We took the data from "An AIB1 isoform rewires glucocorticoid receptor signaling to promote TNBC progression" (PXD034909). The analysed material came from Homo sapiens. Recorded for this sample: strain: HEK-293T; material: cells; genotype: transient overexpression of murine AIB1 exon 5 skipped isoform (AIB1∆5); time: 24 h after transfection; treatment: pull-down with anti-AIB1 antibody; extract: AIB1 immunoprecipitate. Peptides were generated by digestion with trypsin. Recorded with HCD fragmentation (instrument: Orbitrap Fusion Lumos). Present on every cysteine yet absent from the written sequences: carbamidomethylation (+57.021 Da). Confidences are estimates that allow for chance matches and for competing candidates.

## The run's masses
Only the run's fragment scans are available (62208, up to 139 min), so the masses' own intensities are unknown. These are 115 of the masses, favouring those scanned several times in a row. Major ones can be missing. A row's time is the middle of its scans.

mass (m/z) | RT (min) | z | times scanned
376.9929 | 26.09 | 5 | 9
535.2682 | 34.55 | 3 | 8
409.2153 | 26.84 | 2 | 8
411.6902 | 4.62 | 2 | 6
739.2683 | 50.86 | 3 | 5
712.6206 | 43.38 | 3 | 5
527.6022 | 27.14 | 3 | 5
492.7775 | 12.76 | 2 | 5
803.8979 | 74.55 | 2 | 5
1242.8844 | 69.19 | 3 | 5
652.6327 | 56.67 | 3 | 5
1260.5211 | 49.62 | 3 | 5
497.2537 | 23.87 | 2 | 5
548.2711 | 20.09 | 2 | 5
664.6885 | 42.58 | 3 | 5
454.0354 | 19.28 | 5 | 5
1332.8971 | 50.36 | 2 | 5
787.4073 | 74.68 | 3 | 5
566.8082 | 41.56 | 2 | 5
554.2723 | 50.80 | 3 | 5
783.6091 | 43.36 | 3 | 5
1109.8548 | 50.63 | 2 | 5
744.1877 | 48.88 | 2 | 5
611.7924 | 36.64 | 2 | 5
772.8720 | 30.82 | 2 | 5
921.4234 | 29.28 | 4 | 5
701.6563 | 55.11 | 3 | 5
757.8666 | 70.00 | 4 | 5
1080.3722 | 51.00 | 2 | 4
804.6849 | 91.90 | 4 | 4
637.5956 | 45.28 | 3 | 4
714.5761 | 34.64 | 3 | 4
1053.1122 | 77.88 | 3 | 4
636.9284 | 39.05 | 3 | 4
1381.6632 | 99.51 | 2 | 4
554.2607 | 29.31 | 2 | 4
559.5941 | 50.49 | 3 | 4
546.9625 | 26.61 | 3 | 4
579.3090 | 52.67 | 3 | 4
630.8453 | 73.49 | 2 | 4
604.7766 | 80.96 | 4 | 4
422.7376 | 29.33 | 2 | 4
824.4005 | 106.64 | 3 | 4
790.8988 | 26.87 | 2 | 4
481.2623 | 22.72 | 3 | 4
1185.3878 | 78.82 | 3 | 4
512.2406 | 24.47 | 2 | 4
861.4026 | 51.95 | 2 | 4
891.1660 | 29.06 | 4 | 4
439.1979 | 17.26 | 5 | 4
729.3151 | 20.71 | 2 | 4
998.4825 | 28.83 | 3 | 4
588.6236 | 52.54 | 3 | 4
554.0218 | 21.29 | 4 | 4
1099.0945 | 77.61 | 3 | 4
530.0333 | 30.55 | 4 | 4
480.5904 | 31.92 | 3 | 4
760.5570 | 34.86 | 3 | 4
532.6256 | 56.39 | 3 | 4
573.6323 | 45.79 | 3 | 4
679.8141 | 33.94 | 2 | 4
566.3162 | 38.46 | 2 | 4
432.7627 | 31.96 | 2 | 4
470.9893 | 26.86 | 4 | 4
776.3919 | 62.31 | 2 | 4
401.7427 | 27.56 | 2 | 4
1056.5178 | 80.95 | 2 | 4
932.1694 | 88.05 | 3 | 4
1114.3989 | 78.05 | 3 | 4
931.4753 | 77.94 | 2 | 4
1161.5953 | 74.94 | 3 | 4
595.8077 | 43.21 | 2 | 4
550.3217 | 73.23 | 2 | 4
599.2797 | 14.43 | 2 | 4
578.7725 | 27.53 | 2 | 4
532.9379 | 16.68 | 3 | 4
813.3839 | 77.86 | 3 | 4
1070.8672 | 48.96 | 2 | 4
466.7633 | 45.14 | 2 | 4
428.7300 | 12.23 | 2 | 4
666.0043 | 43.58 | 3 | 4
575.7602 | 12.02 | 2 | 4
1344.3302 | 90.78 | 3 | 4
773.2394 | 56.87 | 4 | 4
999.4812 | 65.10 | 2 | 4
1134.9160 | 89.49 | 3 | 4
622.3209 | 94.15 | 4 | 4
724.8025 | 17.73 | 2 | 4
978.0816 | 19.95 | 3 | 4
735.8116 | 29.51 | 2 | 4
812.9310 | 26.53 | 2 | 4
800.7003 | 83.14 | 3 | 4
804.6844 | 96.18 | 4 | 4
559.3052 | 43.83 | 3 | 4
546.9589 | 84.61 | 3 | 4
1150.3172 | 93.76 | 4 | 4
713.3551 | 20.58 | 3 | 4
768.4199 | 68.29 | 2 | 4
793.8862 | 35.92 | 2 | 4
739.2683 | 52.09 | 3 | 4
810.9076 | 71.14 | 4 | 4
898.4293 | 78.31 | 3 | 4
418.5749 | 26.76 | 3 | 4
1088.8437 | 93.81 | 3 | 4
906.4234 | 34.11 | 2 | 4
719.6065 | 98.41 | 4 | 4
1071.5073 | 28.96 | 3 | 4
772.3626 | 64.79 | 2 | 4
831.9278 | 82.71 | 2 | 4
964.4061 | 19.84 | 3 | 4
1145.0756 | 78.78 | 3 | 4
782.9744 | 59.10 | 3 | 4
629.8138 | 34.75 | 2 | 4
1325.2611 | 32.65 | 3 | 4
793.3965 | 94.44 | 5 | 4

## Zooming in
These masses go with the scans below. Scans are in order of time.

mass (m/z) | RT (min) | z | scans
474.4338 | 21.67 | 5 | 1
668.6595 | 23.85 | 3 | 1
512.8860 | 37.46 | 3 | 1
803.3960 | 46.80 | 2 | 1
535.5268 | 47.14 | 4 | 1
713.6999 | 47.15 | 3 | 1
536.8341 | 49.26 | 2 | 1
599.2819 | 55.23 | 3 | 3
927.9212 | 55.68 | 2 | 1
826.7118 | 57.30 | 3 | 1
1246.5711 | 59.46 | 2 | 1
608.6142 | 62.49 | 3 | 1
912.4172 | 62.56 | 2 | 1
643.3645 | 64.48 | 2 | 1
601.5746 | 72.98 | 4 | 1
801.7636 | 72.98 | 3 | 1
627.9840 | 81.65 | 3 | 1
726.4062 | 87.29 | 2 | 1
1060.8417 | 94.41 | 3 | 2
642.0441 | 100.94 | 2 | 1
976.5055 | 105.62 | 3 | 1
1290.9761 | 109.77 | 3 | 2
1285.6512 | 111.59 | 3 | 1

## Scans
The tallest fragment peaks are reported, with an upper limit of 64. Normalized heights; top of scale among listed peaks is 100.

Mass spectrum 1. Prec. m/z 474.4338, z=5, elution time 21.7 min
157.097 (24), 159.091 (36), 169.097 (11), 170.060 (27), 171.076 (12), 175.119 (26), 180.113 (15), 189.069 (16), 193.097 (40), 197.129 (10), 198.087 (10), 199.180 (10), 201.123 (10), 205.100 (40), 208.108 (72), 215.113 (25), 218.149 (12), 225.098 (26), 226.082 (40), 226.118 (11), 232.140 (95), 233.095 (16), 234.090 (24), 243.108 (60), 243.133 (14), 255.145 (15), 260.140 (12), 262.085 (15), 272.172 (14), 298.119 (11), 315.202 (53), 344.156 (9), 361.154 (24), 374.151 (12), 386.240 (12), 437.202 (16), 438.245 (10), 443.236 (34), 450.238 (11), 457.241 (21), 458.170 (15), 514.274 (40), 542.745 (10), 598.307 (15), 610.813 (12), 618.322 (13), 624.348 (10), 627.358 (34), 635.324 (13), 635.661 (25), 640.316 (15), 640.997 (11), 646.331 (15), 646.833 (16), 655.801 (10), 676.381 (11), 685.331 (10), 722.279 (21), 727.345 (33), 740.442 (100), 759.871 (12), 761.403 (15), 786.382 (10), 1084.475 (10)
Sequence: CTWQLGRPASESPHHHTAPAK (very likely, 90%)
Explained peaks: 159.091 Imm-W; 201.123 y2-17; 218.149 y2; 234.090 a2; 262.085 b2; 315.202 y3; 386.240 y4; 598.307 y17(3+); 624.348 y6; 640.997 y18(3+); 685.331 y13(2+); 761.403 y7

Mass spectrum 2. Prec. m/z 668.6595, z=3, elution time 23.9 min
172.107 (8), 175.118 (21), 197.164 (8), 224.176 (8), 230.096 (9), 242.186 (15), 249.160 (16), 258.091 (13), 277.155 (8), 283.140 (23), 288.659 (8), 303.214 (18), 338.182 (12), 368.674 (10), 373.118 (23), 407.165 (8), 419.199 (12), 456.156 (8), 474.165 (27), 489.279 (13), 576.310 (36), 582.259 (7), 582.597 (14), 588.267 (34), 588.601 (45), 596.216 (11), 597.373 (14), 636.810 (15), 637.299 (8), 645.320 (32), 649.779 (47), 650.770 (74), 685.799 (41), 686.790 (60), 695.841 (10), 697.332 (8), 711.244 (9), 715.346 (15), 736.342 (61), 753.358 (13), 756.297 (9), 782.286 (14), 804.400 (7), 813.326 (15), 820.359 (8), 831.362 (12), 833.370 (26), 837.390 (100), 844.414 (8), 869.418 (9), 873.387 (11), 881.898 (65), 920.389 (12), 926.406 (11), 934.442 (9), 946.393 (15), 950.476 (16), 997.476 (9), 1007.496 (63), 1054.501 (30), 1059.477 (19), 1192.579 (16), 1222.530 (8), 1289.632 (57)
Sequence: KLPCDTPGQGLTCSGEKR (near certain, 99%)
Explained peaks: 175.118 y1; 224.176 b2-18; 230.096 int. PC-28; 242.186 b2; 258.091 int. PC; 283.140 int. PGQ; 288.659 y5(2+); 303.214 y2; 368.674 y6(2+); 373.118 int. PCD; 419.199 y7(2+); 474.165 int. PCDT; 489.279 y4; 576.310 y5; 588.267 y16(3+); 588.601 y16(3+)+i; 636.810 y12-17(2+); 645.320 y12(2+); 695.841 y13(2+); 697.332 b6-18; 715.346 b6; 736.342 y6; 753.358 y14(2+); 820.359 y7-17; 833.370 y15(2+); 837.390 y7; 869.418 b8; 873.387 y16-17(2+); 881.898 y16(2+); 950.476 y8; 997.476 b9; 1007.496 y9; 1054.501 b10; 1192.579 y11; 1289.632 y12

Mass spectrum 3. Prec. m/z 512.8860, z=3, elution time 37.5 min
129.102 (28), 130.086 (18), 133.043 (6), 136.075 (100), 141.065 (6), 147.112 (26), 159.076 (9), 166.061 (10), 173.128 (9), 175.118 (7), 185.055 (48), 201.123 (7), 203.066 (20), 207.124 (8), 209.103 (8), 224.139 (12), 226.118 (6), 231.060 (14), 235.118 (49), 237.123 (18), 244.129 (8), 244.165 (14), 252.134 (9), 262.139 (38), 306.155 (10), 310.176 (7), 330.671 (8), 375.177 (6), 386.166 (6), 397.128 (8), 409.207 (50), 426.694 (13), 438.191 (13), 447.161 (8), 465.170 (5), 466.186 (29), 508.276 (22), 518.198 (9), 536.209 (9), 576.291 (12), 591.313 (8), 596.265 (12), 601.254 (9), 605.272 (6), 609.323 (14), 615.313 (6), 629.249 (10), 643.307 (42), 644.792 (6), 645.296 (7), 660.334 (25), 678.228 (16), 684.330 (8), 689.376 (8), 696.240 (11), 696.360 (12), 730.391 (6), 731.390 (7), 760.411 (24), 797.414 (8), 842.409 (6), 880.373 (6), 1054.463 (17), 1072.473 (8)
Sequence: DDPHACYS[-18.0106]TVFDK (likely, 70%) or DDPHACYST[-18.0106]VFDK (long shot, 15%)
The doubt is over which residue is modified.
Explained peaks (best match): 129.102 y1-18; 130.086 y1-17; 133.043 Imm-C(cam); 136.075 Imm-Y; 147.112 y1; 173.128 int. TV-28; 201.123 int. TV; 203.066 a2; 207.124 int. PH-28; 209.103 int. HA; 231.060 b2; 235.118 int. PH; 244.129 y2-18; 262.139 y2; 306.155 int. PHA; 330.671 y6-18(2+); 409.207 y3; 447.161 b4-18; 465.170 b4; 466.186 int. PHAC; 508.276 y4; 518.198 b5-18; 536.209 b5; 591.313 y5-18; 596.265 y10-18(2+); 605.272 y10(2+); 609.323 y5; 629.249 b11-18(2+); 644.792 y11-18(2+); 645.296 y11-18(2+)+i; 660.334 y6-18; 678.228 b6-18; 696.240 b6; 1054.463 y9-18; 1072.473 y9

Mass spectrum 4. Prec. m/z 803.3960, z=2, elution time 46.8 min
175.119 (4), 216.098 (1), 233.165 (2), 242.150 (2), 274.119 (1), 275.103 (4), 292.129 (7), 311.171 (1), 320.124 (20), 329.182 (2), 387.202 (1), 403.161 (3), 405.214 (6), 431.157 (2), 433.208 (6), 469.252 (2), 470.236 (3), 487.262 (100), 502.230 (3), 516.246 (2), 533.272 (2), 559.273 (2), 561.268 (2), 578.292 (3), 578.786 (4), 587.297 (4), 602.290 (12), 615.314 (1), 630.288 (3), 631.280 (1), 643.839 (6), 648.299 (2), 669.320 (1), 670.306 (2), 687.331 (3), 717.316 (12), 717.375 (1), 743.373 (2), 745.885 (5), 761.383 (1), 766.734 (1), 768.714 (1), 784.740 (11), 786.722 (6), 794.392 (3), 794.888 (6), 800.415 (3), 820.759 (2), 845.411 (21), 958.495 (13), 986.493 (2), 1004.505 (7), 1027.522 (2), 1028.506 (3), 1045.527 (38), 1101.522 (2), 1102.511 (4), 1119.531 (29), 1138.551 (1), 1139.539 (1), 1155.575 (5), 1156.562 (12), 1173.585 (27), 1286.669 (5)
Sequence: none found

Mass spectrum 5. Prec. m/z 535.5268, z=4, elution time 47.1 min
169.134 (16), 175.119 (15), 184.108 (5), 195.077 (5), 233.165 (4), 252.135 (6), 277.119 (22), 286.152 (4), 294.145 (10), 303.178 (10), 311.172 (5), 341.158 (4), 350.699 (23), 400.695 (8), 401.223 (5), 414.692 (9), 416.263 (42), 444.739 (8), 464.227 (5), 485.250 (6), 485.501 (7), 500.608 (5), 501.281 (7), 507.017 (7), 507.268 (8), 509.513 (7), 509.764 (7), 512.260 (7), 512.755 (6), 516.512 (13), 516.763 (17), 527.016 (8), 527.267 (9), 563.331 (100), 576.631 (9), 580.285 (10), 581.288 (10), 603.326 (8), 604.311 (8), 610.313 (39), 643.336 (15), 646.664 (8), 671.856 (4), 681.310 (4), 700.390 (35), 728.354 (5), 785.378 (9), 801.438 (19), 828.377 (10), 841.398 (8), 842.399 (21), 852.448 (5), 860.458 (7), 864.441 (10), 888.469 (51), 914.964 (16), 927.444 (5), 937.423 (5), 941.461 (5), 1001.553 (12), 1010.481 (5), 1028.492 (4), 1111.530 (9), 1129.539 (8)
Sequence: no peptide assigned

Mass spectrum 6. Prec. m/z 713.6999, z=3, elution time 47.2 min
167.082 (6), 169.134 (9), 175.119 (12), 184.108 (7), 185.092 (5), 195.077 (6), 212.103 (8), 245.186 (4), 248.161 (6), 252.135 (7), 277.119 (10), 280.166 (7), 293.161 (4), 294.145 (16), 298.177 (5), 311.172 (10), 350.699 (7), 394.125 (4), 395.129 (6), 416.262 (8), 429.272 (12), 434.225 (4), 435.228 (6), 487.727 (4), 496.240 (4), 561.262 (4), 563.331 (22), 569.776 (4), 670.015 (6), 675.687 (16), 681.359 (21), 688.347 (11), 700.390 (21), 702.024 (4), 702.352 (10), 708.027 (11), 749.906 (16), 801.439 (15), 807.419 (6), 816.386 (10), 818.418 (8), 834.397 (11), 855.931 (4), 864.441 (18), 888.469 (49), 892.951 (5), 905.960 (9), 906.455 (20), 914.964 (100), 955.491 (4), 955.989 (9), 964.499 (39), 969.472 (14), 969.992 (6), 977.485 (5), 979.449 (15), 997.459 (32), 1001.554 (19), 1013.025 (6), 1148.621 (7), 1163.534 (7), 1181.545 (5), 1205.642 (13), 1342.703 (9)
Sequence: not identified

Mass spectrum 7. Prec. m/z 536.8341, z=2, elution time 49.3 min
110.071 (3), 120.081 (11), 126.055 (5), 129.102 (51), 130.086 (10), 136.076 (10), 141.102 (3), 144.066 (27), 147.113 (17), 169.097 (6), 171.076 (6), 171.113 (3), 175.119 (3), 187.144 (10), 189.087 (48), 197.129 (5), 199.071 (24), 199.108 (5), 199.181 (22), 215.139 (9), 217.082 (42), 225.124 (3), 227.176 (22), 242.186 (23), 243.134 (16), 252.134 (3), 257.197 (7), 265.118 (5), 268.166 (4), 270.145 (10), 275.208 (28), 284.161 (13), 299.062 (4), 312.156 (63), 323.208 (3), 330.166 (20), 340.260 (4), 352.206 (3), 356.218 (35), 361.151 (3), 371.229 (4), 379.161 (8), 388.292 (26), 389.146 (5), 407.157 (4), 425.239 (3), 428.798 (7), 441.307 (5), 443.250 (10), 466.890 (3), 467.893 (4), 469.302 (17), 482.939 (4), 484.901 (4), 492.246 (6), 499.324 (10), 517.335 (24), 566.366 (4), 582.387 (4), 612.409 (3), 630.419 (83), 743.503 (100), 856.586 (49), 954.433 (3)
Sequence: EISLLKELK (near certain, 98%)
Explained peaks: 129.102 y1-18; 130.086 y1-17; 147.113 y1; 215.139 a2; 225.124 b2-18; 242.186 y2-18; 243.134 b2; 312.156 b3-18; 330.166 b3; 371.229 y3-18; 425.239 b4-18; 443.250 b4; 499.324 y4-18; 517.335 y4; 612.409 y5-18; 630.419 y5; 743.503 y6

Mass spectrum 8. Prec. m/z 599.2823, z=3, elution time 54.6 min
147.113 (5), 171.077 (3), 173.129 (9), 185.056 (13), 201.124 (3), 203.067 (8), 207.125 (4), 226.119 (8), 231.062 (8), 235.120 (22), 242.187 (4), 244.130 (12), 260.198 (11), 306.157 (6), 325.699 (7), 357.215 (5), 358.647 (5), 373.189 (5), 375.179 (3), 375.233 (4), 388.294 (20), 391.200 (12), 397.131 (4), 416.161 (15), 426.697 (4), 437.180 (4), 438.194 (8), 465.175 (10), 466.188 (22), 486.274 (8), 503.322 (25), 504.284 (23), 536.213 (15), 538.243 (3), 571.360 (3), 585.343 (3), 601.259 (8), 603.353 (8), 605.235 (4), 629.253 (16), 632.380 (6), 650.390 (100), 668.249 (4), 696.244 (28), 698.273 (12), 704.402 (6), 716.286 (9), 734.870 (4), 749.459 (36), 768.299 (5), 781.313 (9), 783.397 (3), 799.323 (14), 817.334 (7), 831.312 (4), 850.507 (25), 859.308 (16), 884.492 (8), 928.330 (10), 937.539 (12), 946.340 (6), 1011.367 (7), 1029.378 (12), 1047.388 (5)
Sequence: DDPHACYSTVFDKLK (near certain, 99%)
Explained peaks: 147.113 y1; 173.129 int. TV-28; 201.124 int. TV; 203.067 a2; 207.125 int. PH-28; 231.062 b2; 235.120 int. PH; 242.187 y2-18; 244.130 int. DK; 260.198 y2; 306.157 int. PHA; 325.699 y5(2+); 357.215 int. DKL; 375.233 y6(2+); 388.294 y3; 391.200 int. FDK; 437.180 a4; 465.175 b4; 466.188 int. PHAC; 503.322 y4; 504.284 int. FDKL; 536.213 b5; 629.253 int. PHACY; 632.380 y5-18; 650.390 y5; 668.249 a6; 696.244 b6; 716.286 int. PHACYS; 734.870 y12(2+); 749.459 y6; 783.397 y13(2+); 831.312 a7; 850.507 y7; 859.308 b7; 928.330 b8-18; 937.539 y8; 946.340 b8; 1029.378 b9-18; 1047.388 b9

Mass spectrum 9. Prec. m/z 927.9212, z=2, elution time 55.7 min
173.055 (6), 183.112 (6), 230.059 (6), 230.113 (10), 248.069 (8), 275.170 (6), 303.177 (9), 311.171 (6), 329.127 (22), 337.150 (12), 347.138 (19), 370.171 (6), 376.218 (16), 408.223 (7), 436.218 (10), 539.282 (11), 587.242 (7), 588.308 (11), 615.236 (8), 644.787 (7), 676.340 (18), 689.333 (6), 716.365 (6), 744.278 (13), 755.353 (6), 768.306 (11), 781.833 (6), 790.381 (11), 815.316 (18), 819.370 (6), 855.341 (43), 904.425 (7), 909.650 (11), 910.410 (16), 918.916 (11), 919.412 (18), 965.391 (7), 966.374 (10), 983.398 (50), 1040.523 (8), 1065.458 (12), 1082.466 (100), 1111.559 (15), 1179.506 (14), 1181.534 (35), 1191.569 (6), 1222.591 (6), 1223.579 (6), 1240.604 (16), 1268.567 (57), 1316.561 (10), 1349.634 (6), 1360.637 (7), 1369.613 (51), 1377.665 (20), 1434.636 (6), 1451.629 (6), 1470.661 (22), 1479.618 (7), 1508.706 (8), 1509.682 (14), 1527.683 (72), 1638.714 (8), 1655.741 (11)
Sequence: CSVMHEALHNHYTQK (near certain, 99%)
Explained peaks: 230.059 b2-18; 248.069 b2; 275.170 y2; 329.127 b3-18; 347.138 b3; 376.218 y3; 539.282 y4; 587.242 a5; 615.236 b5; 676.340 y5; 689.333 y11(2+); 744.278 b6; 781.833 b13-18(2+); 790.381 y6; 815.316 b7; 910.410 y7-17; 918.916 parent-18(2+); 919.412 parent-17(2+); 1040.523 y8; 1065.458 b9; 1111.559 y9; 1179.506 b10; 1222.591 y10-18; 1223.579 y10-17; 1240.604 y10; 1316.561 b11; 1360.637 y11-17; 1377.665 y11; 1451.629 a12; 1479.618 b12; 1508.706 y12

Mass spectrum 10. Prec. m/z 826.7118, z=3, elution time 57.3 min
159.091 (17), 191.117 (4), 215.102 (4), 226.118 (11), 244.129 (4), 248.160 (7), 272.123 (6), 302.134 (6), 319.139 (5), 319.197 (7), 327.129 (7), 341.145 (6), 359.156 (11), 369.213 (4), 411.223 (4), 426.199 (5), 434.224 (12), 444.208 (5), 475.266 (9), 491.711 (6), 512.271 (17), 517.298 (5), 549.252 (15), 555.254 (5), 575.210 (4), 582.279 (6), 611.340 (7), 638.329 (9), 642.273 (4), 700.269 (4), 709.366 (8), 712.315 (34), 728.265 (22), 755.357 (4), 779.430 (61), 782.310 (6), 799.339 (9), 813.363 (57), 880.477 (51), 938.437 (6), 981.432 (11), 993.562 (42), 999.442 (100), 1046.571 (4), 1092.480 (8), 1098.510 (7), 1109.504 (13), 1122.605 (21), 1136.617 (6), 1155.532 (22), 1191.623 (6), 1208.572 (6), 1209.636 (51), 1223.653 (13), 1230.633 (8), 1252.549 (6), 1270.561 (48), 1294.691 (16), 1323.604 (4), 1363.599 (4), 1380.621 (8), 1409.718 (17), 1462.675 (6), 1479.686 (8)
Sequence: AFKQYANDNGVDGVWTYDDATK (near certain, 99%)
Explained peaks: 159.091 Imm-W; 191.117 a2; 215.102 int. VD; 248.160 y2; 272.123 int. GVD; 319.197 y3; 434.224 y4; 475.266 b4; 491.711 y8-17(2+); 549.252 y5; 555.254 b10(2+); 638.329 b5; 709.366 b6; 712.315 y6; 813.363 y7; 938.437 b8; 981.432 y8-18; 999.442 y8; 1092.480 b10-17; 1098.510 y9; 1109.504 b10; 1155.532 y10; 1208.572 b11; 1252.549 y11-18; 1270.561 y11; 1323.604 b12; 1363.599 b13-17; 1380.621 b13; 1479.686 b14

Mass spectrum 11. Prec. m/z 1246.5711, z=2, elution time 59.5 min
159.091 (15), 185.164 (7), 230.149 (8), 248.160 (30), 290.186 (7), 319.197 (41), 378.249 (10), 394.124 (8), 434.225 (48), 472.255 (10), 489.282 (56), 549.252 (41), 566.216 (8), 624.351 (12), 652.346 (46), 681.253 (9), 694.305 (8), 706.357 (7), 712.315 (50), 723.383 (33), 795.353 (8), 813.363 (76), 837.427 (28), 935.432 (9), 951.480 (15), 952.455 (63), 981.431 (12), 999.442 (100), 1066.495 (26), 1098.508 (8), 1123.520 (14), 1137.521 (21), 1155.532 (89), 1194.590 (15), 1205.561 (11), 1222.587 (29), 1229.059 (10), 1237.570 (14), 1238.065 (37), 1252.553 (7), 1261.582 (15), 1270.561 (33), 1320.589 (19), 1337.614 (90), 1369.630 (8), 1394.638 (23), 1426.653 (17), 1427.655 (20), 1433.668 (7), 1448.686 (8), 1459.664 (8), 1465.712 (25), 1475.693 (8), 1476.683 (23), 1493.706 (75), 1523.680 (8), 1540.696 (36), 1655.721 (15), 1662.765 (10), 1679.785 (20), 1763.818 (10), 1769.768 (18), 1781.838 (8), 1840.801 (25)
Against scan 10, the neutral mass is about 14.01 Da heavier. The peaks in common include scan 10's y4, y5, y6, y7, y8, y9, y10 and y11. Shifted by that mass: scan 10's b4 to 489.282, b5 to 652.346, b6 to 723.383, b8 to 952.455, b10 to 1123.520.
Sequence: AFK[+14.0157]QYANDNGVDGVWTYDDATK (very likely, 85%)
Explained peaks: 159.091 Imm-W; 230.149 y2-18; 248.160 y2; 290.186 int. FK[+14.0157]; 319.197 y3; 394.124 int. YDD; 434.225 y4; 472.255 b4-17; 489.282 b4; 549.252 y5; 624.351 a5; 652.346 b5; 694.305 y6-18; 706.357 b6-17; 712.315 y6; 723.383 b6; 795.353 y7-18; 813.363 y7; 837.427 b7; 935.432 b8-17; 952.455 b8; 981.431 y8-18; 999.442 y8; 1066.495 b9; 1098.508 y9; 1123.520 b10; 1137.521 y20(2+); 1155.532 y10; 1194.590 a11; 1205.561 b11-17; 1222.587 b11; 1237.570 parent-18(2+); 1238.065 parent-17(2+); 1252.553 y11-18; 1270.561 y11; 1320.589 b12-17; 1337.614 b12; 1369.630 y12; 1394.638 b13; 1426.653 y13; 1427.655 y13+i; 1465.712 a14; 1475.693 b14-18; 1476.683 b14-17; 1493.706 b14; 1523.680 y14-17; 1540.696 y14; 1655.721 y15; 1662.765 b15-17; 1679.785 b15; 1763.818 b16-17; 1769.768 y16; 1840.801 y17

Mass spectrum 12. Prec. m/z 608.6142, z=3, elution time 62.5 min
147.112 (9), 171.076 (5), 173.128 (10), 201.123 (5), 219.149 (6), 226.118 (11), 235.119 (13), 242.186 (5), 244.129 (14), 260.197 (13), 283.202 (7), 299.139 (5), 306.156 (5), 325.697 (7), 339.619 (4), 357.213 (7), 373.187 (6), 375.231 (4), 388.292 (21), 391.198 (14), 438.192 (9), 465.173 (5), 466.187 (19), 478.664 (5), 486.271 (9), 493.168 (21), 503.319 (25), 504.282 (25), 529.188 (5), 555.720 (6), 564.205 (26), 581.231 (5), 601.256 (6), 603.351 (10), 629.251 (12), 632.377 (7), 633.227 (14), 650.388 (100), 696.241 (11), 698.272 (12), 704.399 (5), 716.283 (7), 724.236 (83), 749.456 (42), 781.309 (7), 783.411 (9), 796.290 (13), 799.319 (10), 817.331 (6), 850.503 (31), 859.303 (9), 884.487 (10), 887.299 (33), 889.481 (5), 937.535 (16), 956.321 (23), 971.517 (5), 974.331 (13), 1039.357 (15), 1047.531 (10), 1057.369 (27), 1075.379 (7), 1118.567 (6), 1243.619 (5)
Against scan 8, this peptide measures about 28.00 Da heavier. The peaks in common include scan 8's y3, y4, y5, y5(2+), y6, y6(2+), y7 and y8. Moved by the same mass: scan 8's b4 to 493.168, b5 to 564.205, b6 to 724.236, b7 to 887.299, b8 to 974.331.
Sequence: [+27.9949]-DDPHACYSTVFDKLK (very likely, 85%)
Explained peaks: 147.112 y1; 173.128 int. TV-28; 201.123 int. TV; 235.119 int. PH; 242.186 y2-18; 244.129 int. DK; 260.197 y2; 306.156 int. PHA; 325.697 y5(2+); 357.213 int. DKL; 375.231 y6(2+); 388.292 y3; 391.198 int. FDK; 465.173 a4; 466.187 int. PHAC; 478.664 b8-18(2+); 493.168 b4; 503.319 y4; 504.282 int. FDKL; 529.188 b9-18(2+); 564.205 b5; 629.251 int. PHACY; 632.377 y5-18; 650.388 y5; 696.241 a6; 716.283 int. PHACYS; 724.236 b6; 749.456 y6; 850.503 y7; 859.303 a7; 887.299 b7; 937.535 y8; 956.321 b8-18; 974.331 b8; 1057.369 b9-18; 1075.379 b9

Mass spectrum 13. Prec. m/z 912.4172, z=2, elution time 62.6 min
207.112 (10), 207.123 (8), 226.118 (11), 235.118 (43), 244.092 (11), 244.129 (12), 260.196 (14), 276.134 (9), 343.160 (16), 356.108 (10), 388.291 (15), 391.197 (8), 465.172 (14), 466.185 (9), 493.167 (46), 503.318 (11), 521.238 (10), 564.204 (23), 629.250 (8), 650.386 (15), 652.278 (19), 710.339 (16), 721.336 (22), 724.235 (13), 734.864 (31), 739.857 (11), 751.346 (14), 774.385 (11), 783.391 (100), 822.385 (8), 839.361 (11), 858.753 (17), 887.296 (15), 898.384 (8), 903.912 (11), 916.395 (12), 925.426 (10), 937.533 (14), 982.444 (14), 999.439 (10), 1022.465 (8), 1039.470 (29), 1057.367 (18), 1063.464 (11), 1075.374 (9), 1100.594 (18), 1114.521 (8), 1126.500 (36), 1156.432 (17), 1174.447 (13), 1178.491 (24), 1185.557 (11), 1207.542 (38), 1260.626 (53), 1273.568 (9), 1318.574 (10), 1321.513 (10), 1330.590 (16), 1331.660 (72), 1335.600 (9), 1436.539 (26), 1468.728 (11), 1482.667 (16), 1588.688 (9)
The same neutral mass as scan 12, at another charge and at about the same time. Recurring here: scan 12's b6, b7, b9, y2, y3, y4, y5 and y8.
Sequence: [+27.9949]-DDPHACYSTVFDKLK (likely, 80%)
Explained peaks: 207.123 int. PH-28; 235.118 int. PH; 244.129 int. DK; 260.196 y2; 356.108 b3; 388.291 y3; 391.197 int. FDK; 465.172 a4; 466.185 int. PHAC; 493.167 b4; 503.318 y4; 564.204 b5; 629.250 int. PHACY; 650.386 y5; 724.235 b6; 734.864 y12(2+); 774.385 y13-18(2+); 783.391 y13(2+); 839.361 b14(2+); 887.296 b7; 937.533 y8; 1057.367 b9-18; 1075.374 b9; 1100.594 y9; 1156.432 b10-18; 1174.447 b10; 1260.626 y10; 1321.513 b11; 1331.660 y11; 1436.539 b12; 1468.728 y12

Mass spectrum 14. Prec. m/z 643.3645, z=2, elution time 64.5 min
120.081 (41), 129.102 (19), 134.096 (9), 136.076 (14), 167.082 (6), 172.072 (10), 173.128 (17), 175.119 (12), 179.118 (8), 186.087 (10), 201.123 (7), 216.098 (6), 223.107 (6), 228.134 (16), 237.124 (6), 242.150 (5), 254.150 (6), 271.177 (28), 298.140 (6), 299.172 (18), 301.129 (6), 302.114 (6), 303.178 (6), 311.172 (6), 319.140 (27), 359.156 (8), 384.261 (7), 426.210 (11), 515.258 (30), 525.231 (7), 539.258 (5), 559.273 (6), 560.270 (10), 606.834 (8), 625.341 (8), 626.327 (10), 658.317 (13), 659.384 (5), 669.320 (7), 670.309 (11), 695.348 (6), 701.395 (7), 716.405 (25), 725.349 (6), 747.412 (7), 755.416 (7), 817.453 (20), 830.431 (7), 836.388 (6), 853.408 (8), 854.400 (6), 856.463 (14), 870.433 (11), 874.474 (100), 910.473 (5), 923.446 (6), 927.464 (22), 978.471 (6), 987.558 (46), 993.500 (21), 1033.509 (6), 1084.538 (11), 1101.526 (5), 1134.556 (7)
Sequence: AGGLLGTGSGLNLR (near certain, 99%)
Explained peaks: 175.119 y1; 186.087 b3; 216.098 int. GTG; 228.134 int. GGL; 271.177 y2-17; 299.172 b4; 659.384 y6; 716.405 y7; 817.453 y8; 856.463 y9-18; 874.474 y9; 987.558 y10

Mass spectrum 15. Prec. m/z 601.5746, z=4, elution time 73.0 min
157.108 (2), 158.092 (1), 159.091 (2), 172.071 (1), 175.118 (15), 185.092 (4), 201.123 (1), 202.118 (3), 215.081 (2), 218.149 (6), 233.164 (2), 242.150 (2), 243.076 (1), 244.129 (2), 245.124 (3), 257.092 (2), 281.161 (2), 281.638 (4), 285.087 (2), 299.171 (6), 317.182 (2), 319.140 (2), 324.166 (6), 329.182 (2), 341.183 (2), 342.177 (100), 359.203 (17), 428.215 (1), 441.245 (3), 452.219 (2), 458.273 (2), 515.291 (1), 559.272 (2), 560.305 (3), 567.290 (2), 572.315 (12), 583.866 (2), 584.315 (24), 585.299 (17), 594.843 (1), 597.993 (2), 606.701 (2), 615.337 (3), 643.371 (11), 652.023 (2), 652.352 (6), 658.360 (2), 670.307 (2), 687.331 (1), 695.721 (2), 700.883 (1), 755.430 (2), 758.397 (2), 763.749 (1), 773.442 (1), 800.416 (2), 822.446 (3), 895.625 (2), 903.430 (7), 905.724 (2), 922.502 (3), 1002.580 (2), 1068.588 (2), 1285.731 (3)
Sequence: NGFIQSLKDDPSVSK[+14.0157]EILAEAK (very likely, 90%)
Explained peaks: 172.071 b2; 201.123 y2-17; 218.149 y2; 319.140 b3; 329.182 y3-18; 594.843 y11(2+); 615.337 y17(3+); 643.371 y12(2+); 695.721 y19(3+); 700.883 y13(2+); 755.430 y7-18; 758.397 y14(2+); 763.749 y21(3+); 773.442 y7; 822.446 y15(2+); 922.502 y17(2+); 1002.580 y9; 1285.731 y12

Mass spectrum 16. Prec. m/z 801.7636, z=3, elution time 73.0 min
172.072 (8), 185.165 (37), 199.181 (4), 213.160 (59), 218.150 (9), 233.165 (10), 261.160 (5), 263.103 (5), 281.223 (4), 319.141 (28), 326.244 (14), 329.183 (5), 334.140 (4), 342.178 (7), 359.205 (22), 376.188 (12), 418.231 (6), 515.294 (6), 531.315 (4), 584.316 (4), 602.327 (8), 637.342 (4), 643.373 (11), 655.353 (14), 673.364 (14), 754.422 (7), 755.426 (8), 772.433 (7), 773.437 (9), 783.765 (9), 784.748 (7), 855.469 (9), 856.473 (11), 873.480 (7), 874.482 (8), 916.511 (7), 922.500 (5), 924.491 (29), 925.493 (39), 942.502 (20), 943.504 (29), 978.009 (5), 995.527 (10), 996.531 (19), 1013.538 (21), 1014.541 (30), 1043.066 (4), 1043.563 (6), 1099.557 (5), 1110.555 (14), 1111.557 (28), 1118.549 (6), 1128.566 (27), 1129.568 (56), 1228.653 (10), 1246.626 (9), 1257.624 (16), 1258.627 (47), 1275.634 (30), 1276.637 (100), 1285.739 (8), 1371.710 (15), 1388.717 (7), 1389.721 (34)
Sequence: NGFIQSLKDDPSVSK[+14.0157]EILAEAK (long shot, 35%)
Explained peaks: 172.072 b2; 218.150 y2; 319.141 b3; 329.183 y3-18; 418.231 y4; 531.315 y5; 643.373 y12(2+); 755.426 y7-18; 773.437 y7; 922.500 y17(2+); 1118.549 b10; 1285.739 y12

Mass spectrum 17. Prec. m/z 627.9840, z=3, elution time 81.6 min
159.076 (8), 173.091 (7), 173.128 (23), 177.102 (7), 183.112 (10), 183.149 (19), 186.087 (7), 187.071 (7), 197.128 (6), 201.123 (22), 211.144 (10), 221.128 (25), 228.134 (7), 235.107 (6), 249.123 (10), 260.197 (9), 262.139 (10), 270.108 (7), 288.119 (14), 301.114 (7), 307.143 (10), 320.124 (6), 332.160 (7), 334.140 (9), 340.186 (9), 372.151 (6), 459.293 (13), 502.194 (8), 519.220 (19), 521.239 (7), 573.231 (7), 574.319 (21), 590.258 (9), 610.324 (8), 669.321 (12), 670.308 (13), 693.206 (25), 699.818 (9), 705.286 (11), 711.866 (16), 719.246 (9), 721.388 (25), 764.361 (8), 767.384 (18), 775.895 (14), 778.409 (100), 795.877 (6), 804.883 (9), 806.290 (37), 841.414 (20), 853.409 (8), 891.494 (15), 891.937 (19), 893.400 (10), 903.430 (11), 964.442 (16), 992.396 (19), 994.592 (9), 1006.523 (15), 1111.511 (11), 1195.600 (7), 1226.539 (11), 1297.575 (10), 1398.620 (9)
Sequence: VTMQNLN[+0.9840]DRLASYLDK (long shot, 35%) or VTMQN[+0.9840]LNDRLASYLDK (long shot, 5%)
The doubt is over which residue is modified.
Explained peaks (best match): 173.128 a2; 183.112 b2-18; 201.123 b2; 262.139 y2; 332.160 b3; 711.866 y12(2+); 767.384 y13-17(2+); 775.895 y13(2+); 841.414 y14(2+); 891.937 y15(2+); 1195.600 y10

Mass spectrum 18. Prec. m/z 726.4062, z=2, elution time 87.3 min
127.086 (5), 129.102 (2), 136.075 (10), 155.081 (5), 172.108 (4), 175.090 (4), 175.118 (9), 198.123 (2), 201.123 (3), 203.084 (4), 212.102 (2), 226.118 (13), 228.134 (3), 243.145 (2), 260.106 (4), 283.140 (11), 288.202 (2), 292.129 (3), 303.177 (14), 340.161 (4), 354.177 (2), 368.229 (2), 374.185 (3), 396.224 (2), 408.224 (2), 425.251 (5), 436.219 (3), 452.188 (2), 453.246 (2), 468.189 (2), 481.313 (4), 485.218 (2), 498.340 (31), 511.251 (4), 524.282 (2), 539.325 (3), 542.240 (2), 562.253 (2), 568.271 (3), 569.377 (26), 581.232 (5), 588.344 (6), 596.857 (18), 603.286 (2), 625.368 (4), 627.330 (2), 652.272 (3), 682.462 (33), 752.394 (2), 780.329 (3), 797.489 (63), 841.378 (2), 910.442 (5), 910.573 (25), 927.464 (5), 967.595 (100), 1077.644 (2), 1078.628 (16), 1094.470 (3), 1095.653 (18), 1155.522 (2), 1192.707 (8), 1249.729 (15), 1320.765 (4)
Sequence: MAGPQGLDLAPILR (near certain, 99%)
Explained peaks: 127.086 int. GP-28; 155.081 int. GP; 175.090 a2; 175.118 y1; 198.123 int. PQ-28; 203.084 b2; 226.118 int. PQ; 260.106 b3; 283.140 int. GPQ; 288.202 y2; 340.161 int. GPQG; 354.177 int. AGPQ; 396.224 int. PQGL; 468.189 b5-17; 481.313 y4-17; 485.218 b5; 498.340 y4; 511.251 int. PQGLD; 539.325 y10-18(2+); 542.240 b6; 569.377 y5; 588.344 y11-17(2+); 596.857 y11(2+); 625.368 y12(2+); 682.462 y6; 797.489 y7; 910.573 y8; 967.595 y9; 1077.644 y10-18; 1078.628 y10-17; 1095.653 y10; 1192.707 y11; 1249.729 y12; 1320.765 y13

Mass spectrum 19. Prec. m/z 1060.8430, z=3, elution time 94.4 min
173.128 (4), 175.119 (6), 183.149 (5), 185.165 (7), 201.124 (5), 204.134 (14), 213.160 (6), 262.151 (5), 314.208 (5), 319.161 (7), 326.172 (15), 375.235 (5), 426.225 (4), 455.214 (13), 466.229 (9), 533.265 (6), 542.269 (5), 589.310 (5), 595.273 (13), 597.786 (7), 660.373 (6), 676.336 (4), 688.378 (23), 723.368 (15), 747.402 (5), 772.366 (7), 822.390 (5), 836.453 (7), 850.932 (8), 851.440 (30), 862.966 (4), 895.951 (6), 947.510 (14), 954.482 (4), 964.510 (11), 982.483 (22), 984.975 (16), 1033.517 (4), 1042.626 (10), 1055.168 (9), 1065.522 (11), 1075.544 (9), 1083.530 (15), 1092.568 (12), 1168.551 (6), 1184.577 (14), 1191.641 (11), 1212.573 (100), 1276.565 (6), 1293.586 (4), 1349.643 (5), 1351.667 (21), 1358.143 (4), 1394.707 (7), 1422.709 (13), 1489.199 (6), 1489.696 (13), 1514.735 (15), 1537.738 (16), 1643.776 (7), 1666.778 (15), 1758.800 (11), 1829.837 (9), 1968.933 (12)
Sequence: RGFEVVYMTEPIDEYCVQQLKEFDGK (near certain, 99%)
Explained peaks: 204.134 y2; 319.161 y3; 326.172 int. PID; 426.225 b7(2+); 455.214 int. EPID; 466.229 y4; 533.265 b9-18(2+); 542.269 b9(2+); 589.310 b5; 595.273 y5; 597.786 b10-18(2+); 676.336 y11(2+); 688.378 b6; 723.368 y6; 822.390 y13(2+); 836.453 y7; 851.440 b7; 954.482 a8; 964.510 y8; 982.483 b8; 984.975 y16(2+); 1055.168 parent-17(3+); 1065.522 b9-18; 1075.544 y9-17; 1083.530 b9; 1092.568 y9; 1184.577 a10; 1191.641 y10; 1212.573 b10; 1349.643 b22-17(2+); 1351.667 y11; 1358.143 b22(2+); 1394.707 a12; 1422.709 b12; 1489.199 b24(2+); 1489.696 b24(2+)+i; 1514.735 y12; 1537.738 b13; 1643.776 y13; 1666.778 b14; 1758.800 y14; 1829.837 b15; 1968.933 y16

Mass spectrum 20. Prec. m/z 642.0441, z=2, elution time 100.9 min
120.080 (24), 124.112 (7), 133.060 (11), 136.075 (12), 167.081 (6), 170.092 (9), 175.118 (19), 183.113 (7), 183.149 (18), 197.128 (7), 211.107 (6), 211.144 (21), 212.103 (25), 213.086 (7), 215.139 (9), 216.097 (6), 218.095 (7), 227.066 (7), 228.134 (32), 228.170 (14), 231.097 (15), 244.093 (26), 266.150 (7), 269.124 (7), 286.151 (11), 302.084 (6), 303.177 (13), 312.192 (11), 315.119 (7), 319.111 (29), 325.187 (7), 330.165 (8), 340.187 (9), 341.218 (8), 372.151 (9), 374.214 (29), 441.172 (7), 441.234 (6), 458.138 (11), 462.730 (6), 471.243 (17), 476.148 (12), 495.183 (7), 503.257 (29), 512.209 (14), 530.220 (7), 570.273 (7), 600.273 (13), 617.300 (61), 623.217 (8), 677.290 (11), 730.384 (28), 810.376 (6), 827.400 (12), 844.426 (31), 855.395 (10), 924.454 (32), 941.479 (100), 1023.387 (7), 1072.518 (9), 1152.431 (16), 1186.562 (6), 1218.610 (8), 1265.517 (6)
Sequence: no confident match

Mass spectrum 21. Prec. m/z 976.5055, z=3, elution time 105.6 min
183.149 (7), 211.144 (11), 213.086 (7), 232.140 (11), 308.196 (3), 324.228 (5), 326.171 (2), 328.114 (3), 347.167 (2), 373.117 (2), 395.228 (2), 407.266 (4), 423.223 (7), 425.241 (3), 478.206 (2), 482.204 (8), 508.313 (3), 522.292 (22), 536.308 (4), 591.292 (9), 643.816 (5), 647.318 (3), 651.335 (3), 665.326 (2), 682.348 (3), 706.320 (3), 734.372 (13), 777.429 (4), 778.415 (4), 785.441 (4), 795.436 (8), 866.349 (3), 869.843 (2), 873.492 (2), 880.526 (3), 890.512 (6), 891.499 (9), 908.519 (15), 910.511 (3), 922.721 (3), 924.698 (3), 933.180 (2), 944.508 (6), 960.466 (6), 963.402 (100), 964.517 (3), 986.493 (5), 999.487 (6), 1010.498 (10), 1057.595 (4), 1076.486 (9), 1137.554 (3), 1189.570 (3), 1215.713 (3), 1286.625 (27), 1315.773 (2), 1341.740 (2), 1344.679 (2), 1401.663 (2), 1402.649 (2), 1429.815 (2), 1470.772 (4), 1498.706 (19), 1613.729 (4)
Sequence: LIAGPAANSLPPIVDPDPLIPCDLMDGR (near certain, 99%)
Explained peaks: 183.149 int. LP-28; 211.144 int. LP; 213.086 int. DP; 232.140 y2; 308.196 int. LPP; 324.228 int. PLI; 326.171 int. DPL; 328.114 int. DPD; 347.167 y3; 373.117 int. PCD; 395.228 int. SLPP; 407.266 int. PPIV; 423.223 int. PDPL; 425.241 int. PIVD; 478.206 y4; 482.204 y8(2+); 522.292 int. PPIVD; 536.308 int. PDPLI; 591.292 y5; 643.816 y11(2+); 706.320 y6; 777.429 b9-18; 778.415 b9-17; 795.436 b9; 866.349 y7; 880.526 a10; 890.512 b10-18; 891.499 b10-17; 908.519 b10; 963.402 y8; 1010.498 y18(2+); 1076.486 y9; 1189.570 y10; 1215.713 b13; 1286.625 y11; 1401.663 y12; 1429.815 b15; 1498.706 y13; 1613.729 y14

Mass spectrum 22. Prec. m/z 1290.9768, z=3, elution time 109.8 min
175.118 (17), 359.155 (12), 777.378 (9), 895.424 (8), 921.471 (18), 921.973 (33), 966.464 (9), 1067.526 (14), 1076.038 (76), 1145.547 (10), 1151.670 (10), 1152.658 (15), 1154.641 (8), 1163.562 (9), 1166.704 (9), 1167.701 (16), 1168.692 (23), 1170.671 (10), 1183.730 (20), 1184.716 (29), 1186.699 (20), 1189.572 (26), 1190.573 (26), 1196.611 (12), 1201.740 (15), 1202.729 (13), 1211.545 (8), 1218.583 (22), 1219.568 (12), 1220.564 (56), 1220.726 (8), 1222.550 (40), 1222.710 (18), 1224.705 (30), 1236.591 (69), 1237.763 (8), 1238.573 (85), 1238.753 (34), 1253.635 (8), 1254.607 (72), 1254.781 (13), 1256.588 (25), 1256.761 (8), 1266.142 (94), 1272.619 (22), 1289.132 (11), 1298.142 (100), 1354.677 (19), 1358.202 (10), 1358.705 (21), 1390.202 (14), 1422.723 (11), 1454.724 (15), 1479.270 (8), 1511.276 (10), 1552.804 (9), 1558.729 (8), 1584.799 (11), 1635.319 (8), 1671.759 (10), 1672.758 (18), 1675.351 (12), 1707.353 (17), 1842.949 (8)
Sequence: GTEAVGSTFLEAIPM[+15.9949]SLPPDVEFNRPFLCILYDR (very likely, 90%)
Explained peaks: 175.118 y1; 359.155 b4; 921.471 y14(2+); 921.973 y14(2+)+i; 1067.526 y17-17(2+); 1076.038 y17(2+); 1145.547 b12-18; 1163.562 b12; 1196.611 y9; 1266.142 y21-64(2+); 1289.132 y21-18(2+); 1298.142 y21(2+); 1354.677 y22(2+); 1358.202 y23-64(2+); 1358.705 y23-64(2+)+i; 1390.202 y23(2+); 1422.723 y24-64(2+); 1454.724 y24(2+); 1479.270 y25-64(2+); 1511.276 y25(2+); 1552.804 y26-64(2+); 1584.799 y26(2+); 1635.319 y27(2+); 1675.351 y29-64(2+); 1707.353 y29(2+)

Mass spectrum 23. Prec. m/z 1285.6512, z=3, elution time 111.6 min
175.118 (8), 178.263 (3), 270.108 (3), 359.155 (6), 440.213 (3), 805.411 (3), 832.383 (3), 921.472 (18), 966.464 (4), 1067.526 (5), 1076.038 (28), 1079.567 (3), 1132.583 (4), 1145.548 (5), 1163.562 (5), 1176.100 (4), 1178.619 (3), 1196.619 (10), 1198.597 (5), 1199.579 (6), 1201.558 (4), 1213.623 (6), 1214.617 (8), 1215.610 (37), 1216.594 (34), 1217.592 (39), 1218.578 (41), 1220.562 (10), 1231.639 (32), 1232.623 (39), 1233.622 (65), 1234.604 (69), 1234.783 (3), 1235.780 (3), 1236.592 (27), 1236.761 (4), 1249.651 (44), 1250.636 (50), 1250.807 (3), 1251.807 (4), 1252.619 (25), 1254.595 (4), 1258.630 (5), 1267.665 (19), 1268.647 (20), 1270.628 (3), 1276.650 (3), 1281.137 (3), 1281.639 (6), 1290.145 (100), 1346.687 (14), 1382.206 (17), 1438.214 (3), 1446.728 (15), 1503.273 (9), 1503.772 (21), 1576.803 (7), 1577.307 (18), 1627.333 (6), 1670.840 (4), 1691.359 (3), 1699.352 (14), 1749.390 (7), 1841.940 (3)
Relative to scan 22, the neutral mass is about 15.98 Da lighter. Recurring here: scan 22's b4, b12, y1, y9, y14(2+) and y17(2+). Shifted by that mass, divided by the ion's charge: that scan's y21(2+) to 1290.145, y22(2+) to 1346.687, y23(2+) to 1382.206, y24(2+) to 1446.728, y25(2+) to 1503.273.
Sequence: GTEAVGSTFLEAIPMSLPPDVEFNRPFLCILYDR (very likely, 90%)
Explained peaks: 175.118 y1; 270.108 b3-18; 359.155 b4; 440.213 b5-18; 832.383 b9-18; 921.472 y14(2+); 1067.526 y17-17(2+); 1076.038 y17(2+); 1132.583 y18(2+); 1145.548 b12-18; 1163.562 b12; 1176.100 y19(2+); 1196.619 y9; 1232.623 y20-18(2+); 1258.630 b13-18; 1276.650 b13; 1281.137 y21-18(2+); 1281.639 y21-17(2+); 1290.145 y21(2+); 1346.687 y22(2+); 1382.206 y23(2+); 1438.214 y24-17(2+); 1446.728 y24(2+); 1503.273 y25(2+); 1503.772 y25(2+)+i; 1576.803 y26(2+); 1577.307 y26(2+)+i; 1627.333 y27(2+); 1670.840 y28(2+); 1699.352 y29(2+); 1841.940 y14

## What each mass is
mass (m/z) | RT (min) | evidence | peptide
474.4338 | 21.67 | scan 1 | CTWQLGRPASESPHHHTAPAK
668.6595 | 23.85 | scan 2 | KLPCDTPGQGLTCSGEKR
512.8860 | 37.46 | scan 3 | DDPHACYS[-18.0106]TVFDK (site uncertain)
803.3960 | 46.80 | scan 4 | unknown
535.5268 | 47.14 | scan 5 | unknown
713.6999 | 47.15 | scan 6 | unknown
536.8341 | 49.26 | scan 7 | EISLLKELK
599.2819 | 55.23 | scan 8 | DDPHACYSTVFDKLK
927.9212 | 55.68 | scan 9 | CSVMHEALHNHYTQK
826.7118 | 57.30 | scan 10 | AFKQYANDNGVDGVWTYDDATK
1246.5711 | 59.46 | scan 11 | AFK[+14.0157]QYANDNGVDGVWTYDDATK
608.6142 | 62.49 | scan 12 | [+27.9949]-DDPHACYSTVFDKLK
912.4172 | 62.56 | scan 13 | [+27.9949]-DDPHACYSTVFDKLK (uncertain)
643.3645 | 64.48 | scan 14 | AGGLLGTGSGLNLR
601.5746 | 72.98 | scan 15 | NGFIQSLKDDPSVSK[+14.0157]EILAEAK
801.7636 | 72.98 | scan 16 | NGFIQSLKDDPSVSK[+14.0157]EILAEAK (only a guess)
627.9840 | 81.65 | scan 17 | VTMQNLN[+0.9840]DRLASYLDK (only a guess)
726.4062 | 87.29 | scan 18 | MAGPQGLDLAPILR
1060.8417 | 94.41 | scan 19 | RGFEVVYMTEPIDEYCVQQLKEFDGK
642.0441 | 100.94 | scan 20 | unknown
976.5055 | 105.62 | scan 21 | LIAGPAANSLPPIVDPDPLIPCDLMDGR
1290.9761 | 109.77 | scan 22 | GTEAVGSTFLEAIPM[+15.9949]SLPPDVEFNRPFLCILYDR
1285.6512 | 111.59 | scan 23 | GTEAVGSTFLEAIPMSLPPDVEFNRPFLCILYDR